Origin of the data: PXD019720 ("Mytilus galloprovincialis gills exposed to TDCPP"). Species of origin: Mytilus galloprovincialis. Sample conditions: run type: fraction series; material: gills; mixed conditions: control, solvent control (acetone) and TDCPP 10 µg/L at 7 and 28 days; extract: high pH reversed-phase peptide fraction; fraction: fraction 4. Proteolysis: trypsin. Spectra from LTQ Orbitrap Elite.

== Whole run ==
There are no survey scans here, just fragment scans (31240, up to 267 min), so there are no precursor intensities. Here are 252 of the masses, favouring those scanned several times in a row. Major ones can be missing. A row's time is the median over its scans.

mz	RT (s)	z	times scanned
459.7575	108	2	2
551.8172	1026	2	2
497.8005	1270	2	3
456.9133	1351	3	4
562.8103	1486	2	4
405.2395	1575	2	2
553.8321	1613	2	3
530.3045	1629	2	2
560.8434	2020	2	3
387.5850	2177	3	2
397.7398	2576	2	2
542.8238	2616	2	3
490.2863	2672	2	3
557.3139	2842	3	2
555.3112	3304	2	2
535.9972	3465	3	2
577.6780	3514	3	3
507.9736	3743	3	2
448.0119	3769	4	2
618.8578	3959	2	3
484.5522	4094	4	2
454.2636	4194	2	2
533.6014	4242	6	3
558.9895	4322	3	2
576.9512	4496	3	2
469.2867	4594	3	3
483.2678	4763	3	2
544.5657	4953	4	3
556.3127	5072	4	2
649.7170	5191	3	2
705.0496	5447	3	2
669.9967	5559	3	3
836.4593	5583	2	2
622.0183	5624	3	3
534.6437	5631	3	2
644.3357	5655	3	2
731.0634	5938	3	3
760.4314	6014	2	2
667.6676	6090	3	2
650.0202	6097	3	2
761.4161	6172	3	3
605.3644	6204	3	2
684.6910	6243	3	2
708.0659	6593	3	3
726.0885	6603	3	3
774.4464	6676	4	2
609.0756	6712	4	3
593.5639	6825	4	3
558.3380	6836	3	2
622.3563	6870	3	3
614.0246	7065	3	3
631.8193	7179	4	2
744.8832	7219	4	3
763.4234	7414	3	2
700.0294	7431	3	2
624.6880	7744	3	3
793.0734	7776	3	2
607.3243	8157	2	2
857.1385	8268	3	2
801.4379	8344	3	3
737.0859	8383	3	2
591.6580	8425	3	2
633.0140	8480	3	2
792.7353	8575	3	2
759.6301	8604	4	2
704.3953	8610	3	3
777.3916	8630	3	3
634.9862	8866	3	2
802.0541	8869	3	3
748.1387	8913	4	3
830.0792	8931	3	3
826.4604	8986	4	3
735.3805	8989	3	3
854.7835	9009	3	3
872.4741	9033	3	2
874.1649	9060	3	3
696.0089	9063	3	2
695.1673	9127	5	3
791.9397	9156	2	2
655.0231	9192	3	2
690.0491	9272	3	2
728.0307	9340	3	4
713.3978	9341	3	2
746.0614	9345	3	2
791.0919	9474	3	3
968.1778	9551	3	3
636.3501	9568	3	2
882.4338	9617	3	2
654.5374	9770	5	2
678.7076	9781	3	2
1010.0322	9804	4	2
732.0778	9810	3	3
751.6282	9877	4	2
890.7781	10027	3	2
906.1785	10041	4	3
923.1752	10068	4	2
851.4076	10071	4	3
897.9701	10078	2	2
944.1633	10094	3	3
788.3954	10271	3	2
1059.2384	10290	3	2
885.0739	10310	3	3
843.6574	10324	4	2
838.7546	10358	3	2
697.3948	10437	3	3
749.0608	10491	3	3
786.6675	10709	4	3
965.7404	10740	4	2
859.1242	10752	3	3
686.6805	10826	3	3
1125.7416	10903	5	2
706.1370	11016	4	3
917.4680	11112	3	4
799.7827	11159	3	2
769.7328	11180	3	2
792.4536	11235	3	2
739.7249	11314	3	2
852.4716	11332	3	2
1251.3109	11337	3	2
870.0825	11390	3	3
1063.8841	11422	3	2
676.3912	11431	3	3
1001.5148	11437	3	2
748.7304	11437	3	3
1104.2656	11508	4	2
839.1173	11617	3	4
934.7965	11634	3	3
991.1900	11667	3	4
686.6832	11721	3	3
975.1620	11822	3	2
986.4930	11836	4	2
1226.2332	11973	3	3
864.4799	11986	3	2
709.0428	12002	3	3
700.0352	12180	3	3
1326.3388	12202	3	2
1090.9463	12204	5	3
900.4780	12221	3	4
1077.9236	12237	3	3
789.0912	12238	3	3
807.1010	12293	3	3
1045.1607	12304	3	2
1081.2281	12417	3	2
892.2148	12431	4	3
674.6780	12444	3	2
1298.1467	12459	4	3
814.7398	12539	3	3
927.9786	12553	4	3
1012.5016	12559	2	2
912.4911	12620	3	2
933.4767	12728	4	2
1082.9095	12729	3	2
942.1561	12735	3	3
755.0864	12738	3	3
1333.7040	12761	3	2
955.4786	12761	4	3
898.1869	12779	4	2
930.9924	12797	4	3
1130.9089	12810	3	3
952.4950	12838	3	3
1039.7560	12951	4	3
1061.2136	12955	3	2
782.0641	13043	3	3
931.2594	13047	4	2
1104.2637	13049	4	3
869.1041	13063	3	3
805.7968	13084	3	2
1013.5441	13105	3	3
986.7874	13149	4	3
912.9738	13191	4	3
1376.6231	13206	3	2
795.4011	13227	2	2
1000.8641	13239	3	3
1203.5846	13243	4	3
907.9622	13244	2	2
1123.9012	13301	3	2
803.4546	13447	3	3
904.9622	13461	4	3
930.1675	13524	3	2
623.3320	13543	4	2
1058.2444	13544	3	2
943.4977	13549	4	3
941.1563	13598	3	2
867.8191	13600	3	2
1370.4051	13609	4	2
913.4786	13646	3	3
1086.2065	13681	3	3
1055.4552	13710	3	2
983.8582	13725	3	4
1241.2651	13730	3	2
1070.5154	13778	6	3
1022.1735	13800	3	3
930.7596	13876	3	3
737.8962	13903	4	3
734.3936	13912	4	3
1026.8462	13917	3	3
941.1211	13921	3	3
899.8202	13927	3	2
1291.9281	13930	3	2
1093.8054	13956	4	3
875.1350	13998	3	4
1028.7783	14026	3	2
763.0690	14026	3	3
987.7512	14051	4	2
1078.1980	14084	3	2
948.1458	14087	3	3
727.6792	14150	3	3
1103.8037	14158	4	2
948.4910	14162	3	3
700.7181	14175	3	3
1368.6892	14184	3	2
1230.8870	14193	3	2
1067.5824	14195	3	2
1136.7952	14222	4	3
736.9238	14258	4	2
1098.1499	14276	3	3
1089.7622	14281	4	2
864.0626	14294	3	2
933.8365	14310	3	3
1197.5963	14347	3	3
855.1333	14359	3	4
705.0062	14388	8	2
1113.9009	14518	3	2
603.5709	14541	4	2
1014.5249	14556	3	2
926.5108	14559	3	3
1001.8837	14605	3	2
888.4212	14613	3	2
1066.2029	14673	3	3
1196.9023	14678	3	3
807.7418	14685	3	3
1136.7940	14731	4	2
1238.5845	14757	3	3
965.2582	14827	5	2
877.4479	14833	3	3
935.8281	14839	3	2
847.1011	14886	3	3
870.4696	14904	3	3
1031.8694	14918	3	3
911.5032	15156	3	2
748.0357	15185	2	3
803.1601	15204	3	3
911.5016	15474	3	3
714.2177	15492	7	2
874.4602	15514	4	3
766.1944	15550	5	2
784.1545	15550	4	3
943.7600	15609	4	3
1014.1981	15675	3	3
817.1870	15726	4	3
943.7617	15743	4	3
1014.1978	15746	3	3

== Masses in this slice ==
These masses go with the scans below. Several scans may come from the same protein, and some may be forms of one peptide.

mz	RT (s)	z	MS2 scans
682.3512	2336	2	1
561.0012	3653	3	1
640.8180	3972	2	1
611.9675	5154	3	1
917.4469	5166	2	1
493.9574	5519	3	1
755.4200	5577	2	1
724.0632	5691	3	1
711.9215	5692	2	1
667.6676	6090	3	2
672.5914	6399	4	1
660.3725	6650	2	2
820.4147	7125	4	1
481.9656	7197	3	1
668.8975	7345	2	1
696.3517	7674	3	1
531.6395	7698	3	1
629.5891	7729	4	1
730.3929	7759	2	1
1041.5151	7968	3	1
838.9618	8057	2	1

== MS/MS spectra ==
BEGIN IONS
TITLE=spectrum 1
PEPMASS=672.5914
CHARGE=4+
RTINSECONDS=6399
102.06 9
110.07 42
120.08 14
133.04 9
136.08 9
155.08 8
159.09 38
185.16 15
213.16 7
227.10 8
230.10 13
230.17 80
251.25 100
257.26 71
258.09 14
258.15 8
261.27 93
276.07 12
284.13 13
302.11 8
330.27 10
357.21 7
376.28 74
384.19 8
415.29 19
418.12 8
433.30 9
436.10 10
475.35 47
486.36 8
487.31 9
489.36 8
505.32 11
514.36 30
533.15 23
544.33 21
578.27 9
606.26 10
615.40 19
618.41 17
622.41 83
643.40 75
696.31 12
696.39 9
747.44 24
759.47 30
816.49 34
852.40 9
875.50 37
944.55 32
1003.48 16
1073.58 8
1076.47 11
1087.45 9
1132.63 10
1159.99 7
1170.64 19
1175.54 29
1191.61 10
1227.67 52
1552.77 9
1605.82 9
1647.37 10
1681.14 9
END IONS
Peak labels: 622.41 is y3, 230.17 is intact tag, 643.40 is b4, 376.28 is y1, 1227.67 is y10, 475.35 is y2, 110.07 is Imm-H, 159.09 is Imm-W, 816.49 is y5, 944.55 is y7, 514.36 is b3, 759.47 is y4, 1175.54 is b8, 533.15 is int(PC[Carbamidomethyl]C[Carbamidomethyl]D), 544.33 is int(GK[TMT6plex]E), 415.29 is int(GK[TMT6plex]), 615.40 is a4, 1170.64 is y9, 120.08 is Imm-F, 258.09 is int(PC[Carbamidomethyl]), 284.13 is int(GPE), 230.10 is int(PC[Carbamidomethyl]-CO), 276.07 is int(C[Carbamidomethyl]D), 436.10 is int(C[Carbamidomethyl]C[Carbamidomethyl]D), 102.06 is Imm-E, 133.04 is Imm-C(cam), 487.31 is int(K[TMT6plex]E), 1073.58 is y8, 486.36 is a3, 227.10 is int(EP), 155.08 is int(GP), 302.11 is int(DW), 418.12 is int(PC[Carbamidomethyl]C[Carbamidomethyl])
Likeliest peptide: VGK[TMT6plex]EPC[Carbamidomethyl]C[Carbamidomethyl]DWVGPEGAGHFVK[TMT6plex] [confident]

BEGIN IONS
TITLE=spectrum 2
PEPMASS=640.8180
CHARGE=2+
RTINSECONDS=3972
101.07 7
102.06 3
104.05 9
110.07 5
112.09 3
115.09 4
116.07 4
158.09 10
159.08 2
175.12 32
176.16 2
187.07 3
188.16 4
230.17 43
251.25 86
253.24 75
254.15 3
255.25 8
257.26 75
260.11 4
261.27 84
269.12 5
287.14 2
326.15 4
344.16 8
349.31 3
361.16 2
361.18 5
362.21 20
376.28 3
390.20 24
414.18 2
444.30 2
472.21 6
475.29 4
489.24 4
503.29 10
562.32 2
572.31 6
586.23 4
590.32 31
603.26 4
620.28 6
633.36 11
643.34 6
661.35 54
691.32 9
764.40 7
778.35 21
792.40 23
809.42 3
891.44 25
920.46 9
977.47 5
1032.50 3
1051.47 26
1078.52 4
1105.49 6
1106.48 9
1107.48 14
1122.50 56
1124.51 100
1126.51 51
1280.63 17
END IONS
Peak labels: 661.35 is b4, 230.17 is intact tag, 175.12 is y1, 590.32 is b3, 891.44 is y8, 390.20 is b1, 792.40 is b5, 778.35 is y7, 362.21 is a1, 1280.63 is precursor, 633.36 is a4, 158.09 is y1-NH3, 503.29 is b2, 691.32 is y6, 920.46 is b6, 104.05 is Imm-M, 344.16 is y3-NH3, 764.40 is a5, 101.07 is Imm-Q, 643.34 is b4-H2O, 472.21 is y4-NH3, 572.31 is b3-H2O, 620.28 is y5, 361.18 is y3, 977.47 is b7, 475.29 is a2, 489.24 is y4, 603.26 is y5-NH3, 112.09 is Imm-R-NH3, 102.06 is Imm-E, 562.32 is a3, 287.14 is y2-NH3
Likeliest peptide: [TMT6plex]-C[Carbamidomethyl]LSAMQGER [confident]

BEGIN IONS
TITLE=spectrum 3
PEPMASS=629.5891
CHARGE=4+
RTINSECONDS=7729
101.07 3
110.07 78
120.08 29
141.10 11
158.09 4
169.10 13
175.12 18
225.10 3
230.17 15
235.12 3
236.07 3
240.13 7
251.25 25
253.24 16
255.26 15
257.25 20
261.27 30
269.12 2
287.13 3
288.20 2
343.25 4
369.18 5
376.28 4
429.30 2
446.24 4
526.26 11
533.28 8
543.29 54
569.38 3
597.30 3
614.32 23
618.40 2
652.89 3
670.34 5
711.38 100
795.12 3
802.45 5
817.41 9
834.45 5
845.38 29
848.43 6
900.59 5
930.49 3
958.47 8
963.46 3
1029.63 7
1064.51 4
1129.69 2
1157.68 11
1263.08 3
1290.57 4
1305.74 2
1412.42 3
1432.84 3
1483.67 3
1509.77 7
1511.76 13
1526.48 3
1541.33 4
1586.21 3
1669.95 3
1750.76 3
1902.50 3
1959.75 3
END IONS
Peak labels: 711.38 is y7, 110.07 is Imm-H, 543.29 is y5, 120.08 is Imm-F, 614.32 is y6, 175.12 is y1, 230.17 is intact tag, 169.10 is int(PA), 526.26 is y5-NH3, 141.10 is int(PA-CO), 1157.68 is b6, 1029.63 is b5, 240.13 is int(APA), 848.43 is y8, 900.59 is b4, 369.18 is int(PAAE), 834.45 is b10++, 1064.51 is y10, 446.24 is y4, 158.09 is y1-NH3, 652.89 is b7++, 235.12 is int(HP), 287.13 is y2-NH3, 597.30 is y6-NH3, 963.46 is y9, 101.07 is Imm-Q, 1129.69 is a6
Likeliest peptide: [TMT6plex]-AK[TMT6plex]EIEQFFTDHPAPAAER [confident]
Likely also present: [TMT6plex]-EAEGGGDILFHFNPR (3+), giving 533.28 is y4, 670.34 is y5, 817.41 is y6, 845.38 is b7, 930.49 is y7, 958.47 is b8

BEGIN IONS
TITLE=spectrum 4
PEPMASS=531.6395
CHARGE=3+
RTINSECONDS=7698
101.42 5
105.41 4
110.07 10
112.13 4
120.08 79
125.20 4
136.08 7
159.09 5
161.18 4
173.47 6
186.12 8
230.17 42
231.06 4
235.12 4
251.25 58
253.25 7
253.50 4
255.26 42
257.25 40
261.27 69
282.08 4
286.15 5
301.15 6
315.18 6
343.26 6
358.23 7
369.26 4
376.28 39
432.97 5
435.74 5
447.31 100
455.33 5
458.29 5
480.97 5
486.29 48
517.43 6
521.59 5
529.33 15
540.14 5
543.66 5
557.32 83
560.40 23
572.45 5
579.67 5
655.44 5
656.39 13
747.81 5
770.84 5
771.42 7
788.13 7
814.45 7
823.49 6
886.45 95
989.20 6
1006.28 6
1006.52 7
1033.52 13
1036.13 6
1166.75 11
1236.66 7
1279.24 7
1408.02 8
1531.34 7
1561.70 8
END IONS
Peak labels: 447.31 is y2, 886.45 is b7, 557.32 is b4, 120.08 is Imm-F, 486.29 is b3, 230.17 is intact tag, 376.28 is y1, 560.40 is y3, 529.33 is a4, 656.39 is b5, 1033.52 is b8, 771.42 is b6, 358.23 is b2, 458.29 is a3, 231.06 is int(DD)
Likeliest peptide: [TMT6plex]-AGQAVDDFIAK[TMT6plex] [confident]

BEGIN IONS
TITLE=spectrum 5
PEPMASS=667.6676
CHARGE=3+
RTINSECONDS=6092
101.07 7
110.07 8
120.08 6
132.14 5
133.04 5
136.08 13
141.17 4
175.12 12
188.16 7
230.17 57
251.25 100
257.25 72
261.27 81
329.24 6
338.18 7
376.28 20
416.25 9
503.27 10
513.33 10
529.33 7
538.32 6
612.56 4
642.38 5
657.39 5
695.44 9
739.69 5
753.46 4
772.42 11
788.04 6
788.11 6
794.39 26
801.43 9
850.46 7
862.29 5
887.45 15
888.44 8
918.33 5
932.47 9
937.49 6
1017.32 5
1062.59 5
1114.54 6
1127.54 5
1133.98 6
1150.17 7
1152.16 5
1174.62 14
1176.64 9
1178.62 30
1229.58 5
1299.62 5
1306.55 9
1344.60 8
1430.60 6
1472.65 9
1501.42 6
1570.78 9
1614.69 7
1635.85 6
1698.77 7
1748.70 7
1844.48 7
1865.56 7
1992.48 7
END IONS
Peak labels: 230.17 is intact tag, 376.28 is y1, 887.45 is b5, 136.08 is Imm-Y, 772.42 is b4, 416.25 is b1, 1306.55 is b9, 695.44 is y3, 1472.65 is y10, 1344.60 is y9, 850.46 is y5-NH3, 101.07 is Imm-Q, 529.33 is b2, 1114.54 is y7, 937.49 is y6-NH3, 1229.58 is y8, 133.04 is Imm-C(cam), 657.39 is b3
Likeliest peptide: [TMT6plex]-WLQDDC[Carbamidomethyl]SGDYRK[TMT6plex] [confident]

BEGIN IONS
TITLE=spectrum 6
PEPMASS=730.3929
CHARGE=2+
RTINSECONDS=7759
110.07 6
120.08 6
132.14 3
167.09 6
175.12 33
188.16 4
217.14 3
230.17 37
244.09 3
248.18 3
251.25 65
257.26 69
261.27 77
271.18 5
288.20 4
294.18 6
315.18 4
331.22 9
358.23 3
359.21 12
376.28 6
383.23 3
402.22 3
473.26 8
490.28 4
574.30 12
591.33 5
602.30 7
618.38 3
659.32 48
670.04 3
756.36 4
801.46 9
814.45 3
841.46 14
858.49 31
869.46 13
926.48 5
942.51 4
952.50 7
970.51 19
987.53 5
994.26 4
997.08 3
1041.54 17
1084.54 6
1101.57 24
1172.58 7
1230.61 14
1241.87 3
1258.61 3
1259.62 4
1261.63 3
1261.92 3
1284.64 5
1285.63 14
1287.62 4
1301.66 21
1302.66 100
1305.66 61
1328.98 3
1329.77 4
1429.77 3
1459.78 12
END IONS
Peak labels: 659.32 is b4, 230.17 is intact tag, 175.12 is y1, 858.49 is y8, 1101.57 is y10, 970.51 is b7, 1041.54 is b8, 841.46 is y8-NH3, 869.46 is b6, 1459.78 is precursor, 359.21 is b1, 574.30 is a3, 801.46 is y7, 331.22 is a1, 473.26 is b2, 602.30 is b3, 1172.58 is b9, 952.50 is b7-H2O, 1084.54 is y10-NH3, 271.18 is y2-NH3, 591.33 is y5, 987.53 is y9, 942.51 is a7, 490.28 is y4, 288.20 is y2, 402.22 is y3-NH3, 383.23 is int(PLTA)
Likeliest peptide: [TMT6plex]-ENEGPLTAMLR [confident]

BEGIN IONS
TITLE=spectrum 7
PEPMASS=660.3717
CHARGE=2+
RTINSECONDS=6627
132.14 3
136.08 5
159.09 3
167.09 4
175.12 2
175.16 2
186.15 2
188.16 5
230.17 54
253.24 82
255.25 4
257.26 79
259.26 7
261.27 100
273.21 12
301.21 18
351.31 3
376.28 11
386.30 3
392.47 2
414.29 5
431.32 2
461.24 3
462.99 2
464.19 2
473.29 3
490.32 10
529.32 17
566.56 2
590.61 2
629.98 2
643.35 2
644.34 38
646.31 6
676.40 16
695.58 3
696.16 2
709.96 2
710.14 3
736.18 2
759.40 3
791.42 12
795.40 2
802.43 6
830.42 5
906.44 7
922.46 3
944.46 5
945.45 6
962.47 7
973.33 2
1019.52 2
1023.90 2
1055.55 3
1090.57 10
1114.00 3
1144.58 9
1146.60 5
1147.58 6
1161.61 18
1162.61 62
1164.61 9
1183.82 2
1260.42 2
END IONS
Peak labels: 230.17 is intact tag, 644.34 is b4, 301.21 is b1, 529.32 is b3, 676.40 is y3, 273.21 is a1, 791.42 is y4, 376.28 is y1, 490.32 is y2, 906.44 is y5, 802.43 is a5, 944.46 is b6, 830.42 is b5, 414.29 is b2, 159.09 is Imm-W, 473.29 is y2-NH3, 386.30 is a2
Likeliest peptide: [TMT6plex]-ALDDWNK[TMT6plex] [confident]

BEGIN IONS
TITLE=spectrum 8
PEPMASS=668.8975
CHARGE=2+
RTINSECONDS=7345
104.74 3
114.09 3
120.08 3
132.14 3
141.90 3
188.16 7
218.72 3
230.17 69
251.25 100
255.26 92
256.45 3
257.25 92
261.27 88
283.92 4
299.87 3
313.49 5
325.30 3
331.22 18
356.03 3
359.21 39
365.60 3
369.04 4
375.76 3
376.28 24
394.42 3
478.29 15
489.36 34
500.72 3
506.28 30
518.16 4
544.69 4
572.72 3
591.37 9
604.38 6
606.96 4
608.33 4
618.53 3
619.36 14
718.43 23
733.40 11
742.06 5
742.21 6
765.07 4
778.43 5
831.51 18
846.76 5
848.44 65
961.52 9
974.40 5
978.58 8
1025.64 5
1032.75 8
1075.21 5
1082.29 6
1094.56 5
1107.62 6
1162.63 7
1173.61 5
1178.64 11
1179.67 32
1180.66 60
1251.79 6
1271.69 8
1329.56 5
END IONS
Peak labels: 230.17 is intact tag, 848.44 is b5, 359.21 is b1, 489.36 is y2, 506.28 is b2, 376.28 is y1, 718.43 is y4, 331.22 is a1, 831.51 is y5, 478.29 is a2, 619.36 is b3, 733.40 is b4, 591.37 is a3, 961.52 is b6, 978.58 is y6, 604.38 is y3, 120.08 is Imm-F
Likeliest peptide: [TMT6plex]-EFINDIK[TMT6plex] [confident]

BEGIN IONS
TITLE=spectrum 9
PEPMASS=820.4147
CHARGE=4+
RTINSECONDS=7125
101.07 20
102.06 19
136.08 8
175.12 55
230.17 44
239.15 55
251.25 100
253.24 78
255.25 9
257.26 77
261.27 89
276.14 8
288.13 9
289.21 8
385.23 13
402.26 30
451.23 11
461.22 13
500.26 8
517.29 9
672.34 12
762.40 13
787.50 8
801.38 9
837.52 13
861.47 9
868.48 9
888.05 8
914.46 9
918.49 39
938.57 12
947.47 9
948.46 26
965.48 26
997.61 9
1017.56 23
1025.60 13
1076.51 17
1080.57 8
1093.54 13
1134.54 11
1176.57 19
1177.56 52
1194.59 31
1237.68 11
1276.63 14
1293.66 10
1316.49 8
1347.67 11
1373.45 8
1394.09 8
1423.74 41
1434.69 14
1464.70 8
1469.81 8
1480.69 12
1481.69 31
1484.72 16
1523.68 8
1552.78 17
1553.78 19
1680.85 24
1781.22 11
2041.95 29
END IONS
Peak labels: 175.12 is y1, 1177.56 is y10-NH3, 230.17 is intact tag, 1423.74 is b9, 1194.59 is y10, 402.26 is y3, 2041.95 is y18, 965.48 is y8, 948.46 is y8-NH3, 1680.85 is b11, 101.07 is Imm-Q, 1553.78 is b10 iso1, 102.06 is Imm-E, 1176.57 is y10-H2O, 1076.51 is y9-NH3, 1552.78 is b10, 1434.69 is y13-NH3, 1276.63 is y11-NH3, 1025.60 is b5, 385.23 is y3-NH3, 1093.54 is y9, 837.52 is b3, 672.34 is y6-NH3, 938.57 is b4, 1237.68 is b7, 1347.67 is y12-NH3, 1293.66 is y11, 517.29 is y4, 997.61 is a5, 914.46 is b12++, 947.47 is y8-H2O, 801.38 is y7-NH3, 136.08 is Imm-Y, 276.14 is int(QF), 500.26 is y4-NH3, 289.21 is a1
Likeliest peptide: [TMT6plex]-SK[TMT6plex]YTSPDGEEQFSAVTQFEATDARR [confident]

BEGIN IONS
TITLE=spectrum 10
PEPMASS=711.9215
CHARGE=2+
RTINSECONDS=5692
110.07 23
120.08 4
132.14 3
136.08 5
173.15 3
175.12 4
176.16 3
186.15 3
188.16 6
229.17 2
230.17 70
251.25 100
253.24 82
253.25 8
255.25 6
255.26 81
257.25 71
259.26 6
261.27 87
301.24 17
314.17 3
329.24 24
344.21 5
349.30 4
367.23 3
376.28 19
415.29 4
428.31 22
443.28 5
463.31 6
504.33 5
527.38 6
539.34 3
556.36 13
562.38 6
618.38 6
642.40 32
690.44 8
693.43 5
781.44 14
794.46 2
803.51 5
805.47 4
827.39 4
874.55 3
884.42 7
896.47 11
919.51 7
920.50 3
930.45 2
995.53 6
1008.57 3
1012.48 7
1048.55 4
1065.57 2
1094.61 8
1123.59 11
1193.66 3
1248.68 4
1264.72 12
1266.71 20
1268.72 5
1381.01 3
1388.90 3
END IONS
Peak labels: 230.17 is intact tag, 642.40 is b4, 329.24 is b1, 428.31 is b2, 376.28 is y1, 301.24 is a1, 781.44 is y4, 896.47 is y5, 1094.61 is y7, 919.51 is b6, 995.53 is y6, 527.38 is b3, 618.38 is y3, 504.33 is y2, 136.08 is Imm-Y, 805.47 is b5, 314.17 is int(VVD)
Likeliest peptide: [TMT6plex]-VVVDYNQK[TMT6plex] [confident]

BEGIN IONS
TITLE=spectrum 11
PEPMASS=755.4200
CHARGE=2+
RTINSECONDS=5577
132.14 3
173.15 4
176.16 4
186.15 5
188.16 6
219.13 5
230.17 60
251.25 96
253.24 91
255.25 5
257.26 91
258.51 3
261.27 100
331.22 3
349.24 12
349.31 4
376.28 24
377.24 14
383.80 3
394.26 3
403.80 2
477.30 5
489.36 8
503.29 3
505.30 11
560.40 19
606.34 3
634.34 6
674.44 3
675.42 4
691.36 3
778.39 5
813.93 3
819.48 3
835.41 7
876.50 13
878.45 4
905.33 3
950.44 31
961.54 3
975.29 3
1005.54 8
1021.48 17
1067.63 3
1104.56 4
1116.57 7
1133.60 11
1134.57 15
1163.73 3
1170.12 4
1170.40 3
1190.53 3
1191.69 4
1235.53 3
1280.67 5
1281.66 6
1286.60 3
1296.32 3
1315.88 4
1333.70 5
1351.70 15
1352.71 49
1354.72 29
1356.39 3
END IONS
Peak labels: 230.17 is intact tag, 950.44 is b7, 376.28 is y1, 560.40 is y3, 1021.48 is b8, 1134.57 is b9, 377.24 is b1, 876.50 is y7, 349.24 is a1, 505.30 is b2, 1133.60 is y9, 1005.54 is y8, 489.36 is y2, 835.41 is b6, 634.34 is b3, 477.30 is a2, 778.39 is b5, 675.42 is y4, 691.36 is b4, 819.48 is y6, 606.34 is a3
Likeliest peptide: [TMT6plex]-FQEGSGDAIK[TMT6plex] [confident]

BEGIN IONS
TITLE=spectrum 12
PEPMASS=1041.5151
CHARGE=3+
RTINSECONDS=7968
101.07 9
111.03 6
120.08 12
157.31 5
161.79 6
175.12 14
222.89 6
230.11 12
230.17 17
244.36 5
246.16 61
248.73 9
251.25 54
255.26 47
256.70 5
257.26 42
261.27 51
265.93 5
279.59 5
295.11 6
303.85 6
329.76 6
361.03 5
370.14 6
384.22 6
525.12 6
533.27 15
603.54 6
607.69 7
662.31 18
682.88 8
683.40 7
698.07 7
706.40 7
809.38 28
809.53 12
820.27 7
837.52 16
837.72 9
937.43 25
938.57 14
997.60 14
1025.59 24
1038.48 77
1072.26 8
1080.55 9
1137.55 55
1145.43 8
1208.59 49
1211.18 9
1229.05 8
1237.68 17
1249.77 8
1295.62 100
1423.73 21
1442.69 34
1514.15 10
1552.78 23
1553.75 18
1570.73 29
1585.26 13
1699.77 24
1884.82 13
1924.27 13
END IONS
Relative to scan 9, the neutral mass is about 156.11 Da lighter. Recurring here: scan 9's b3, b4, b5, b7, b9, b10 and y1. Shifted by that mass: scan 9's y3 to 246.16 (y2 here), y8 to 809.38 (y7 here), y9 to 937.43 (y8 here), y10 to 1038.48 (y9 here), y11 to 1137.55 (y10 here).
Peak labels: 1295.62 is y12, 1038.48 is y9, 246.16 is y2, 1137.55 is y10, 1208.59 is y11, 1442.69 is y13, 1570.73 is y14, 809.38 is y7, 937.43 is y8, 1699.77 is y15, 1025.59 is b5, 1552.78 is b10, 1423.73 is b9, 662.31 is y6, 230.17 is intact tag, 1237.68 is b7, 837.52 is b3, 533.27 is y5, 997.60 is a5, 175.12 is y1, 938.57 is b4, 230.11 is int(TQ), 809.53 is a3, 120.08 is Imm-F, 101.07 is Imm-Q
Likeliest peptide: [TMT6plex]-SK[TMT6plex]YTSPDGEEQFSAVTQFEATDAR [confident]

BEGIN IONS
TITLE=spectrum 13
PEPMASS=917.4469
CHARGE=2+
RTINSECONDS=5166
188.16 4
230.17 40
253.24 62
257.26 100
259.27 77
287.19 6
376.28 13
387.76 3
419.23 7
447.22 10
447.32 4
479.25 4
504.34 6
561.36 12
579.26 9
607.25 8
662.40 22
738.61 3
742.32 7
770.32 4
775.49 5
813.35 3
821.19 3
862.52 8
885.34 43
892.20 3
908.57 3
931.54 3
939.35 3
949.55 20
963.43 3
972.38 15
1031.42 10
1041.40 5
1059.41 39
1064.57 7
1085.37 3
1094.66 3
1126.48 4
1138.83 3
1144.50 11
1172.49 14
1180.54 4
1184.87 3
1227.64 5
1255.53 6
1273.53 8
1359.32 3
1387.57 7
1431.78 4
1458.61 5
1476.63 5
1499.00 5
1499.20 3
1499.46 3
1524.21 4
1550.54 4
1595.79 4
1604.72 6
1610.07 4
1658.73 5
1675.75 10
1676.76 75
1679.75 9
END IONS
Peak labels: 885.34 is b5, 230.17 is intact tag, 1059.41 is b7, 662.40 is y5, 949.55 is y8, 972.38 is b6, 1172.49 is b8, 376.28 is y1, 561.36 is y4, 1144.50 is a8, 447.22 is b2, 1031.42 is a7, 579.26 is a3, 607.25 is b3, 1273.53 is b9, 862.52 is y7, 419.23 is a2, 742.32 is a4, 1064.57 is y9, 1387.57 is b11, 504.34 is y3, 287.19 is b1, 1255.53 is b9-H2O, 775.49 is y6, 1227.64 is y10, 1458.61 is b12, 1041.40 is b7-H2O, 770.32 is b4, 447.32 is y2, 931.54 is y8-H2O
Likeliest peptide: [TMT6plex]-GC[Carbamidomethyl]C[Carbamidomethyl]YDSSITGGAK[TMT6plex] [confident]

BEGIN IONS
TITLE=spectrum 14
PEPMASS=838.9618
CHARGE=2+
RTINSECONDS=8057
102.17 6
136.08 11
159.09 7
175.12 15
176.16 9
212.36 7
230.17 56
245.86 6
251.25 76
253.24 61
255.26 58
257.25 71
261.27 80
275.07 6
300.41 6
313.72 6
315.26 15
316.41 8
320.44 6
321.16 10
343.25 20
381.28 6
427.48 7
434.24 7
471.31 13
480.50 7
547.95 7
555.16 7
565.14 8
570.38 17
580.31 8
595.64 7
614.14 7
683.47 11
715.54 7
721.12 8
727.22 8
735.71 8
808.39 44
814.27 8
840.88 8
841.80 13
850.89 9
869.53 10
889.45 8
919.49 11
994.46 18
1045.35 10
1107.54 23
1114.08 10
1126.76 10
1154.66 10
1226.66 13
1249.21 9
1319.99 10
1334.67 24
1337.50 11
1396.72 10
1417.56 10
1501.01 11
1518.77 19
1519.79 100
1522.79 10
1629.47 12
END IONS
Peak labels: 230.17 is intact tag, 808.39 is y6, 1334.67 is y11, 1107.54 is y9, 343.25 is b1, 994.46 is y8, 570.38 is b3, 315.26 is a1, 175.12 is y1, 471.31 is b2, 1226.66 is b9, 683.47 is b4, 136.08 is Imm-Y, 869.53 is b6, 321.16 is y2-NH3, 580.31 is y4, 434.24 is y3-NH3
Likeliest peptide: [TMT6plex]-LQVLADNNEIYR [confident]

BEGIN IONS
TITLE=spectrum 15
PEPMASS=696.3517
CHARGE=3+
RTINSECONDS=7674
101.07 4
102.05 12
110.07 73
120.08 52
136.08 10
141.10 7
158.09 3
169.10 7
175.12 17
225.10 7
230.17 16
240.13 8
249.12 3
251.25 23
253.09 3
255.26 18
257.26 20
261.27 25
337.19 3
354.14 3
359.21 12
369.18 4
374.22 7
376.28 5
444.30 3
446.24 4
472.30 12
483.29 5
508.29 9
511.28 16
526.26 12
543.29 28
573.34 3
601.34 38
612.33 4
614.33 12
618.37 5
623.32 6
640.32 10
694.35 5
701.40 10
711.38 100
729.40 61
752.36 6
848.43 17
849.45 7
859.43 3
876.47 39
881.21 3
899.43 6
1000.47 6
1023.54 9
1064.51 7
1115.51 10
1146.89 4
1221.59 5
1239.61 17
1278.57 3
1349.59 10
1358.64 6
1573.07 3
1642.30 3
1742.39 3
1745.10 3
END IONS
Compared with scan 3, this peptide measures about 428.29 Da lighter. Recurring here: scan 3's y1, y4, y5, y6, y7, y8 and y10. Shifted by that mass: that scan's b4 to 472.30 (b2 here), b5 to 601.34 (b3 here), b6 to 729.40 (b4 here).
Peak labels: 711.38 is y7, 110.07 is Imm-H, 729.40 is b4, 120.08 is Imm-F, 876.47 is b5, 601.34 is b3, 543.29 is y5, 175.12 is y1, 848.43 is y8, 1239.61 is b8, 230.17 is intact tag, 614.33 is y6, 526.26 is y5-NH3, 102.05 is Imm-E, 359.21 is b1, 472.30 is b2, 701.40 is a4, 1023.54 is b6, 240.13 is int(APA), 141.10 is int(PA-CO), 169.10 is int(PA), 225.10 is int(DH-CO), 1064.51 is y10, 1358.64 is y12, 694.35 is y7-NH3, 369.18 is int(PAAE), 101.07 is Imm-Q, 446.24 is y4, 249.12 is int(FT), 444.30 is a2, 354.14 is int(TDH), 337.19 is int(PAPA), 253.09 is int(DH), 573.34 is a3, 859.43 is b5-NH3, 158.09 is y1-NH3
Likeliest peptide: [TMT6plex]-EIEQFFTDHPAPAAER [confident]

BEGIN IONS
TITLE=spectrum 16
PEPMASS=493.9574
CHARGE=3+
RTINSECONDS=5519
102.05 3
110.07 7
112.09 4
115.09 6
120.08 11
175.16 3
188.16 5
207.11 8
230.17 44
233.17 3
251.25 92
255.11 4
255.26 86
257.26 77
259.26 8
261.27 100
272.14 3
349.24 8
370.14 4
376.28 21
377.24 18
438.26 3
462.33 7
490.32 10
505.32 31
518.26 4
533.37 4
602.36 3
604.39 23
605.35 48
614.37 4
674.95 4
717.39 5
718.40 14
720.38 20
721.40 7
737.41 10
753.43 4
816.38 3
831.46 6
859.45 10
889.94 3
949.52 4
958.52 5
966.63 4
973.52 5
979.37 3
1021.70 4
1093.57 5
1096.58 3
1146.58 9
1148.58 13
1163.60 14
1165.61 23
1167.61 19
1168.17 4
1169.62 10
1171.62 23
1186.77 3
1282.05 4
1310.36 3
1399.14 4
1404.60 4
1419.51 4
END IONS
Peak labels: 605.35 is b3, 230.17 is intact tag, 505.32 is y2, 604.39 is y3, 376.28 is y1, 720.38 is b4, 377.24 is b1, 120.08 is Imm-F, 859.45 is b5-NH3, 490.32 is b2, 349.24 is a1, 462.33 is a2, 973.52 is y6-NH3, 958.52 is b6-NH3, 112.09 is Imm-R-NH3, 438.26 is y5++, 102.05 is Imm-E
Likeliest peptide: [TMT6plex]-FIDDRVEK[TMT6plex] [confident]

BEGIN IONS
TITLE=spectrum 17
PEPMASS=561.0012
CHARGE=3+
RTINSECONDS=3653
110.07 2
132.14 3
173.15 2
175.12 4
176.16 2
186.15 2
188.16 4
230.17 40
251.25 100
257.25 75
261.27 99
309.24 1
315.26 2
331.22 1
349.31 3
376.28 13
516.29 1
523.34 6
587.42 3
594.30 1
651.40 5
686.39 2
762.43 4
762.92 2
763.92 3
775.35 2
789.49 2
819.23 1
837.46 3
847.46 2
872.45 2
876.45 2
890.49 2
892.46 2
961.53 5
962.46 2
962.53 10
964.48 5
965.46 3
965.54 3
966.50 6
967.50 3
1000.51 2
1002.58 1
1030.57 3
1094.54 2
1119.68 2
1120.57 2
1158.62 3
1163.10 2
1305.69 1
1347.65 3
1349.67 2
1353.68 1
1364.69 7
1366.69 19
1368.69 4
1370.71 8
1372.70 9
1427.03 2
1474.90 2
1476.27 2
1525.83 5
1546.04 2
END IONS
Peak labels: 230.17 is intact tag, 376.28 is y1, 523.34 is y2, 966.50 is y6, 651.40 is y3, 762.43 is y4-H2O, 837.46 is y5, 587.42 is b1
Likeliest peptide: [TMT6plex]-K[TMT6plex]QEGEQFK[TMT6plex] [fairly confident]

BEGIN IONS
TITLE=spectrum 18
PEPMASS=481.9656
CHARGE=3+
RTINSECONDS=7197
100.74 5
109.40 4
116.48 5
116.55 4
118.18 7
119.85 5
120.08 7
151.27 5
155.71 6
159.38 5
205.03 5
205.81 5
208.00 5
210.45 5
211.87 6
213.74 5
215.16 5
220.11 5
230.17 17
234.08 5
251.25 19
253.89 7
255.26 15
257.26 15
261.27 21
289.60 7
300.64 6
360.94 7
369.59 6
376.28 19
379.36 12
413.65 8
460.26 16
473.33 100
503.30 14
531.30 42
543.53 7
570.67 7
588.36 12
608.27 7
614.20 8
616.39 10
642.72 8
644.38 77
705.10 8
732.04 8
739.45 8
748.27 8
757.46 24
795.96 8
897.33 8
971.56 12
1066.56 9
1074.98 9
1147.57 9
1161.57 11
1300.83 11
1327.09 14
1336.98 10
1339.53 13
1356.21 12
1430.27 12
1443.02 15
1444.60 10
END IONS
Peak labels: 473.33 is y2, 644.38 is b4, 531.30 is b3, 757.46 is b5, 376.28 is y1, 230.17 is intact tag, 460.26 is b2, 503.30 is a3, 971.56 is b7, 588.36 is y3, 616.39 is a4, 739.45 is b5-H2O
Likeliest peptide: [TMT6plex]-ETALLVDPK[TMT6plex] [confident]

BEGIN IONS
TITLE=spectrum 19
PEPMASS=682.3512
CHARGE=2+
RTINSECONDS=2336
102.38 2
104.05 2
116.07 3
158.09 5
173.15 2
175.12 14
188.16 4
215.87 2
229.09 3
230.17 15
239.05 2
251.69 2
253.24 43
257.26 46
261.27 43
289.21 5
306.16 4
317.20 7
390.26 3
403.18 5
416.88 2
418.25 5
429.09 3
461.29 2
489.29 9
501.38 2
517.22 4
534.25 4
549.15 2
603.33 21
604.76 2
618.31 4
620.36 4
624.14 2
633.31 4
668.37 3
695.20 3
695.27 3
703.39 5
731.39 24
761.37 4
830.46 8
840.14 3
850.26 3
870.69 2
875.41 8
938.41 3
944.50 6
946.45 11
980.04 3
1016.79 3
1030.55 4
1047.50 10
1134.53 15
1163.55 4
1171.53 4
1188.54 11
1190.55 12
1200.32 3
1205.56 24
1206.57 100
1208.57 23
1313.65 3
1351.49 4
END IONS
Peak labels: 731.39 is b5, 603.33 is b4, 230.17 is intact tag, 175.12 is y1, 946.45 is y8, 1047.50 is y9, 489.29 is b3, 830.46 is b6, 875.41 is y7, 317.20 is b1, 944.50 is b7, 703.39 is a5, 418.25 is b2, 158.09 is y1-NH3, 403.18 is y3-NH3, 289.21 is a1, 534.25 is y4, 517.22 is y4-NH3, 633.31 is y5, 306.16 is y2, 761.37 is y6, 390.26 is a2, 104.05 is Imm-M, 461.29 is a3
Likeliest peptide: [TMT6plex]-STANQVNNMR [confident]

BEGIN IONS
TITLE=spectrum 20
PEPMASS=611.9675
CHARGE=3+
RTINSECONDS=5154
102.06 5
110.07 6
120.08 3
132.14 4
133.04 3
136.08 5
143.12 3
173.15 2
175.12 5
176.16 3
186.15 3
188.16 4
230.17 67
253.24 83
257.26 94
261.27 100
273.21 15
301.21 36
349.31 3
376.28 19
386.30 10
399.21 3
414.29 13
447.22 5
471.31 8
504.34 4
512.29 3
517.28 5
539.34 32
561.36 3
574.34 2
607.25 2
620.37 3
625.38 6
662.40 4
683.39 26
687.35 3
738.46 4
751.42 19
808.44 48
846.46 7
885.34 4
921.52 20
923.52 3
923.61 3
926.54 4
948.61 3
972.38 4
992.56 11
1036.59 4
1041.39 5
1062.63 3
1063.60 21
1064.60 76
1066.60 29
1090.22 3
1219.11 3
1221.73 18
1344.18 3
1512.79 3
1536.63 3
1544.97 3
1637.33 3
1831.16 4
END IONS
The same neutral mass as scan 13, at another charge and at about the same time. Shared peaks include scan 13's b2, b3, b5, b6, y1, y3, y4 and y5.
Peak labels: 230.17 is intact tag, 376.28 is y1, 1041.39 is b7-H2O, 136.08 is Imm-Y, 447.22 is b2, 885.34 is b5, 662.40 is y5, 504.34 is y3, 972.38 is b6, 561.36 is y4, 133.04 is Imm-C(cam), 607.25 is b3
Likeliest peptide: [TMT6plex]-GC[Carbamidomethyl]C[Carbamidomethyl]YDSSITGGAK[TMT6plex] [fairly confident]
Likely also present: [TMT6plex]-AIGPDYK[TMT6plex] (2+), giving 414.29 is b2, 471.31 is b3, 539.34 is y2, 683.39 is b5, 751.42 is y4, 808.44 is y5, 846.46 is b6, 921.52 is y6

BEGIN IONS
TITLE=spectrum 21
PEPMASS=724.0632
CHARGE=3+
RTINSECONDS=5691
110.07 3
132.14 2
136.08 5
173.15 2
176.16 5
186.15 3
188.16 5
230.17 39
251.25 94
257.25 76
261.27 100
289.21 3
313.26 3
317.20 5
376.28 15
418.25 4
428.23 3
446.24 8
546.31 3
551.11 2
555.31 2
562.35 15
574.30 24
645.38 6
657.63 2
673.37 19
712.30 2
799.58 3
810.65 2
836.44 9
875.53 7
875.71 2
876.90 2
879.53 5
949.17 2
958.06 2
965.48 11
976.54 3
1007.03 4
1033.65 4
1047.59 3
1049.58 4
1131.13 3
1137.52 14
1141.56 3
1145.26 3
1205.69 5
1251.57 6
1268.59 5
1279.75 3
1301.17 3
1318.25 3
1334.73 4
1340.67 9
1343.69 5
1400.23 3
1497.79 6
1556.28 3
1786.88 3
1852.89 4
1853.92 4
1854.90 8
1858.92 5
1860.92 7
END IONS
Peak labels: 230.17 is intact tag, 574.30 is b3, 673.37 is b4, 376.28 is y1, 562.35 is y2, 1137.52 is b8, 965.48 is b6, 836.44 is b5, 446.24 is b2, 1497.79 is y8, 1251.57 is b9, 645.38 is a4, 1205.69 is y6, 317.20 is b1, 136.08 is Imm-Y, 418.25 is a2, 1334.73 is y7, 1033.65 is y4, 546.31 is a3, 289.21 is a1, 428.23 is b2-H2O
Likeliest peptide: [TMT6plex]-SEQVYEGDNK[TMT6plex]WK[TMT6plex] [confident]

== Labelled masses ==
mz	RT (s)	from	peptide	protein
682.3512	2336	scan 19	[TMT6plex]-STANQVNNMR	Protein kinase C and casein kinase substrate in neurons protein (A0A8B6CA66)
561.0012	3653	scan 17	[TMT6plex]-K[TMT6plex]QEGEQFK[TMT6plex]	Aminopeptidase (A0A8B6D196)
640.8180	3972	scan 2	[TMT6plex]-C[Carbamidomethyl]LSAMQGER	6-phosphogluconate dehydrogenase, decarboxylating (A0A8B6H4C2)
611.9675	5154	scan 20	[TMT6plex]-GC[Carbamidomethyl]C[Carbamidomethyl]YDSSITGGAK[TMT6plex]	P-type domain-containing protein (A0A8B6D9K2)
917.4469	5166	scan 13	[TMT6plex]-GC[Carbamidomethyl]C[Carbamidomethyl]YDSSITGGAK[TMT6plex]	P-type domain-containing protein (A0A8B6D9K2)
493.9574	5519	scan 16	[TMT6plex]-FIDDRVEK[TMT6plex]	T-complex protein 1 subunit zeta (A0A8B6F9J1)
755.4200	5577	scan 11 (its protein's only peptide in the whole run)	[TMT6plex]-FQEGSGDAIK[TMT6plex]	dynamin GTPase (A0A8B6E6Z9) (rests on one peptide)
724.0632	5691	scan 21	[TMT6plex]-SEQVYEGDNK[TMT6plex]WK[TMT6plex]	Aminopeptidase (A0A8B6D196)
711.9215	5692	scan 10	[TMT6plex]-VVVDYNQK[TMT6plex]	MORN repeat-containing protein 5 (A0A8B6CAQ2)
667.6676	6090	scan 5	[TMT6plex]-WLQDDC[Carbamidomethyl]SGDYRK[TMT6plex]	Annexin (A0A8B6D3G0)
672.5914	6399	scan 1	VGK[TMT6plex]EPC[Carbamidomethyl]C[Carbamidomethyl]DWVGPEGAGHFVK[TMT6plex]	6-phosphogluconate dehydrogenase, decarboxylating (A0A8B6H4C2)
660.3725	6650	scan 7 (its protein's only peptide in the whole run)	[TMT6plex]-ALDDWNK[TMT6plex]	Tetraspanin (A0A8B6HS44) (rests on one peptide)
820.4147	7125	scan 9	[TMT6plex]-SK[TMT6plex]YTSPDGEEQFSAVTQFEATDARR	Aminopeptidase (A0A8B6D196)
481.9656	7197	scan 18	[TMT6plex]-ETALLVDPK[TMT6plex]	Aminopeptidase (A0A8B6D196)
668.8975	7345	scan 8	[TMT6plex]-EFINDIK[TMT6plex]	6-phosphogluconate dehydrogenase, decarboxylating (A0A8B6H4C2)
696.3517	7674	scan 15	[TMT6plex]-EIEQFFTDHPAPAAER	Aminopeptidase (A0A8B6D196)
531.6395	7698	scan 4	[TMT6plex]-AGQAVDDFIAK[TMT6plex]	6-phosphogluconate dehydrogenase, decarboxylating (A0A8B6H4C2)
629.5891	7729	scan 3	[TMT6plex]-AK[TMT6plex]EIEQFFTDHPAPAAER	Aminopeptidase (A0A8B6D196)
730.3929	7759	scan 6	[TMT6plex]-ENEGPLTAMLR	Aminopeptidase (A0A8B6D196)
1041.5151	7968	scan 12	[TMT6plex]-SK[TMT6plex]YTSPDGEEQFSAVTQFEATDAR	Aminopeptidase (A0A8B6D196)
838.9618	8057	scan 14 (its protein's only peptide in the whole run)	[TMT6plex]-LQVLADNNEIYR	ER membrane protein complex subunit 10 (A0A8B6BNW5) (rests on one peptide)

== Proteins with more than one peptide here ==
- Scans 1, 2, 4 and 8: 4 peptides of 6-phosphogluconate dehydrogenase, decarboxylating (MGAL_10B021916, A0A8B6H4C2). These scans cover residues 128-138, 211-230, 335-343 and 364-370 of its 529 residues.
- Scans 3, 6, 9, 12, 15, 17, 18 and 21: 8 peptides of Aminopeptidase (MGAL_10B019629, A0A8B6D196). These scans cover residues 189-213, 247-258, 355-363, 559-566, 723-733 and 890-907 of its 939 residues.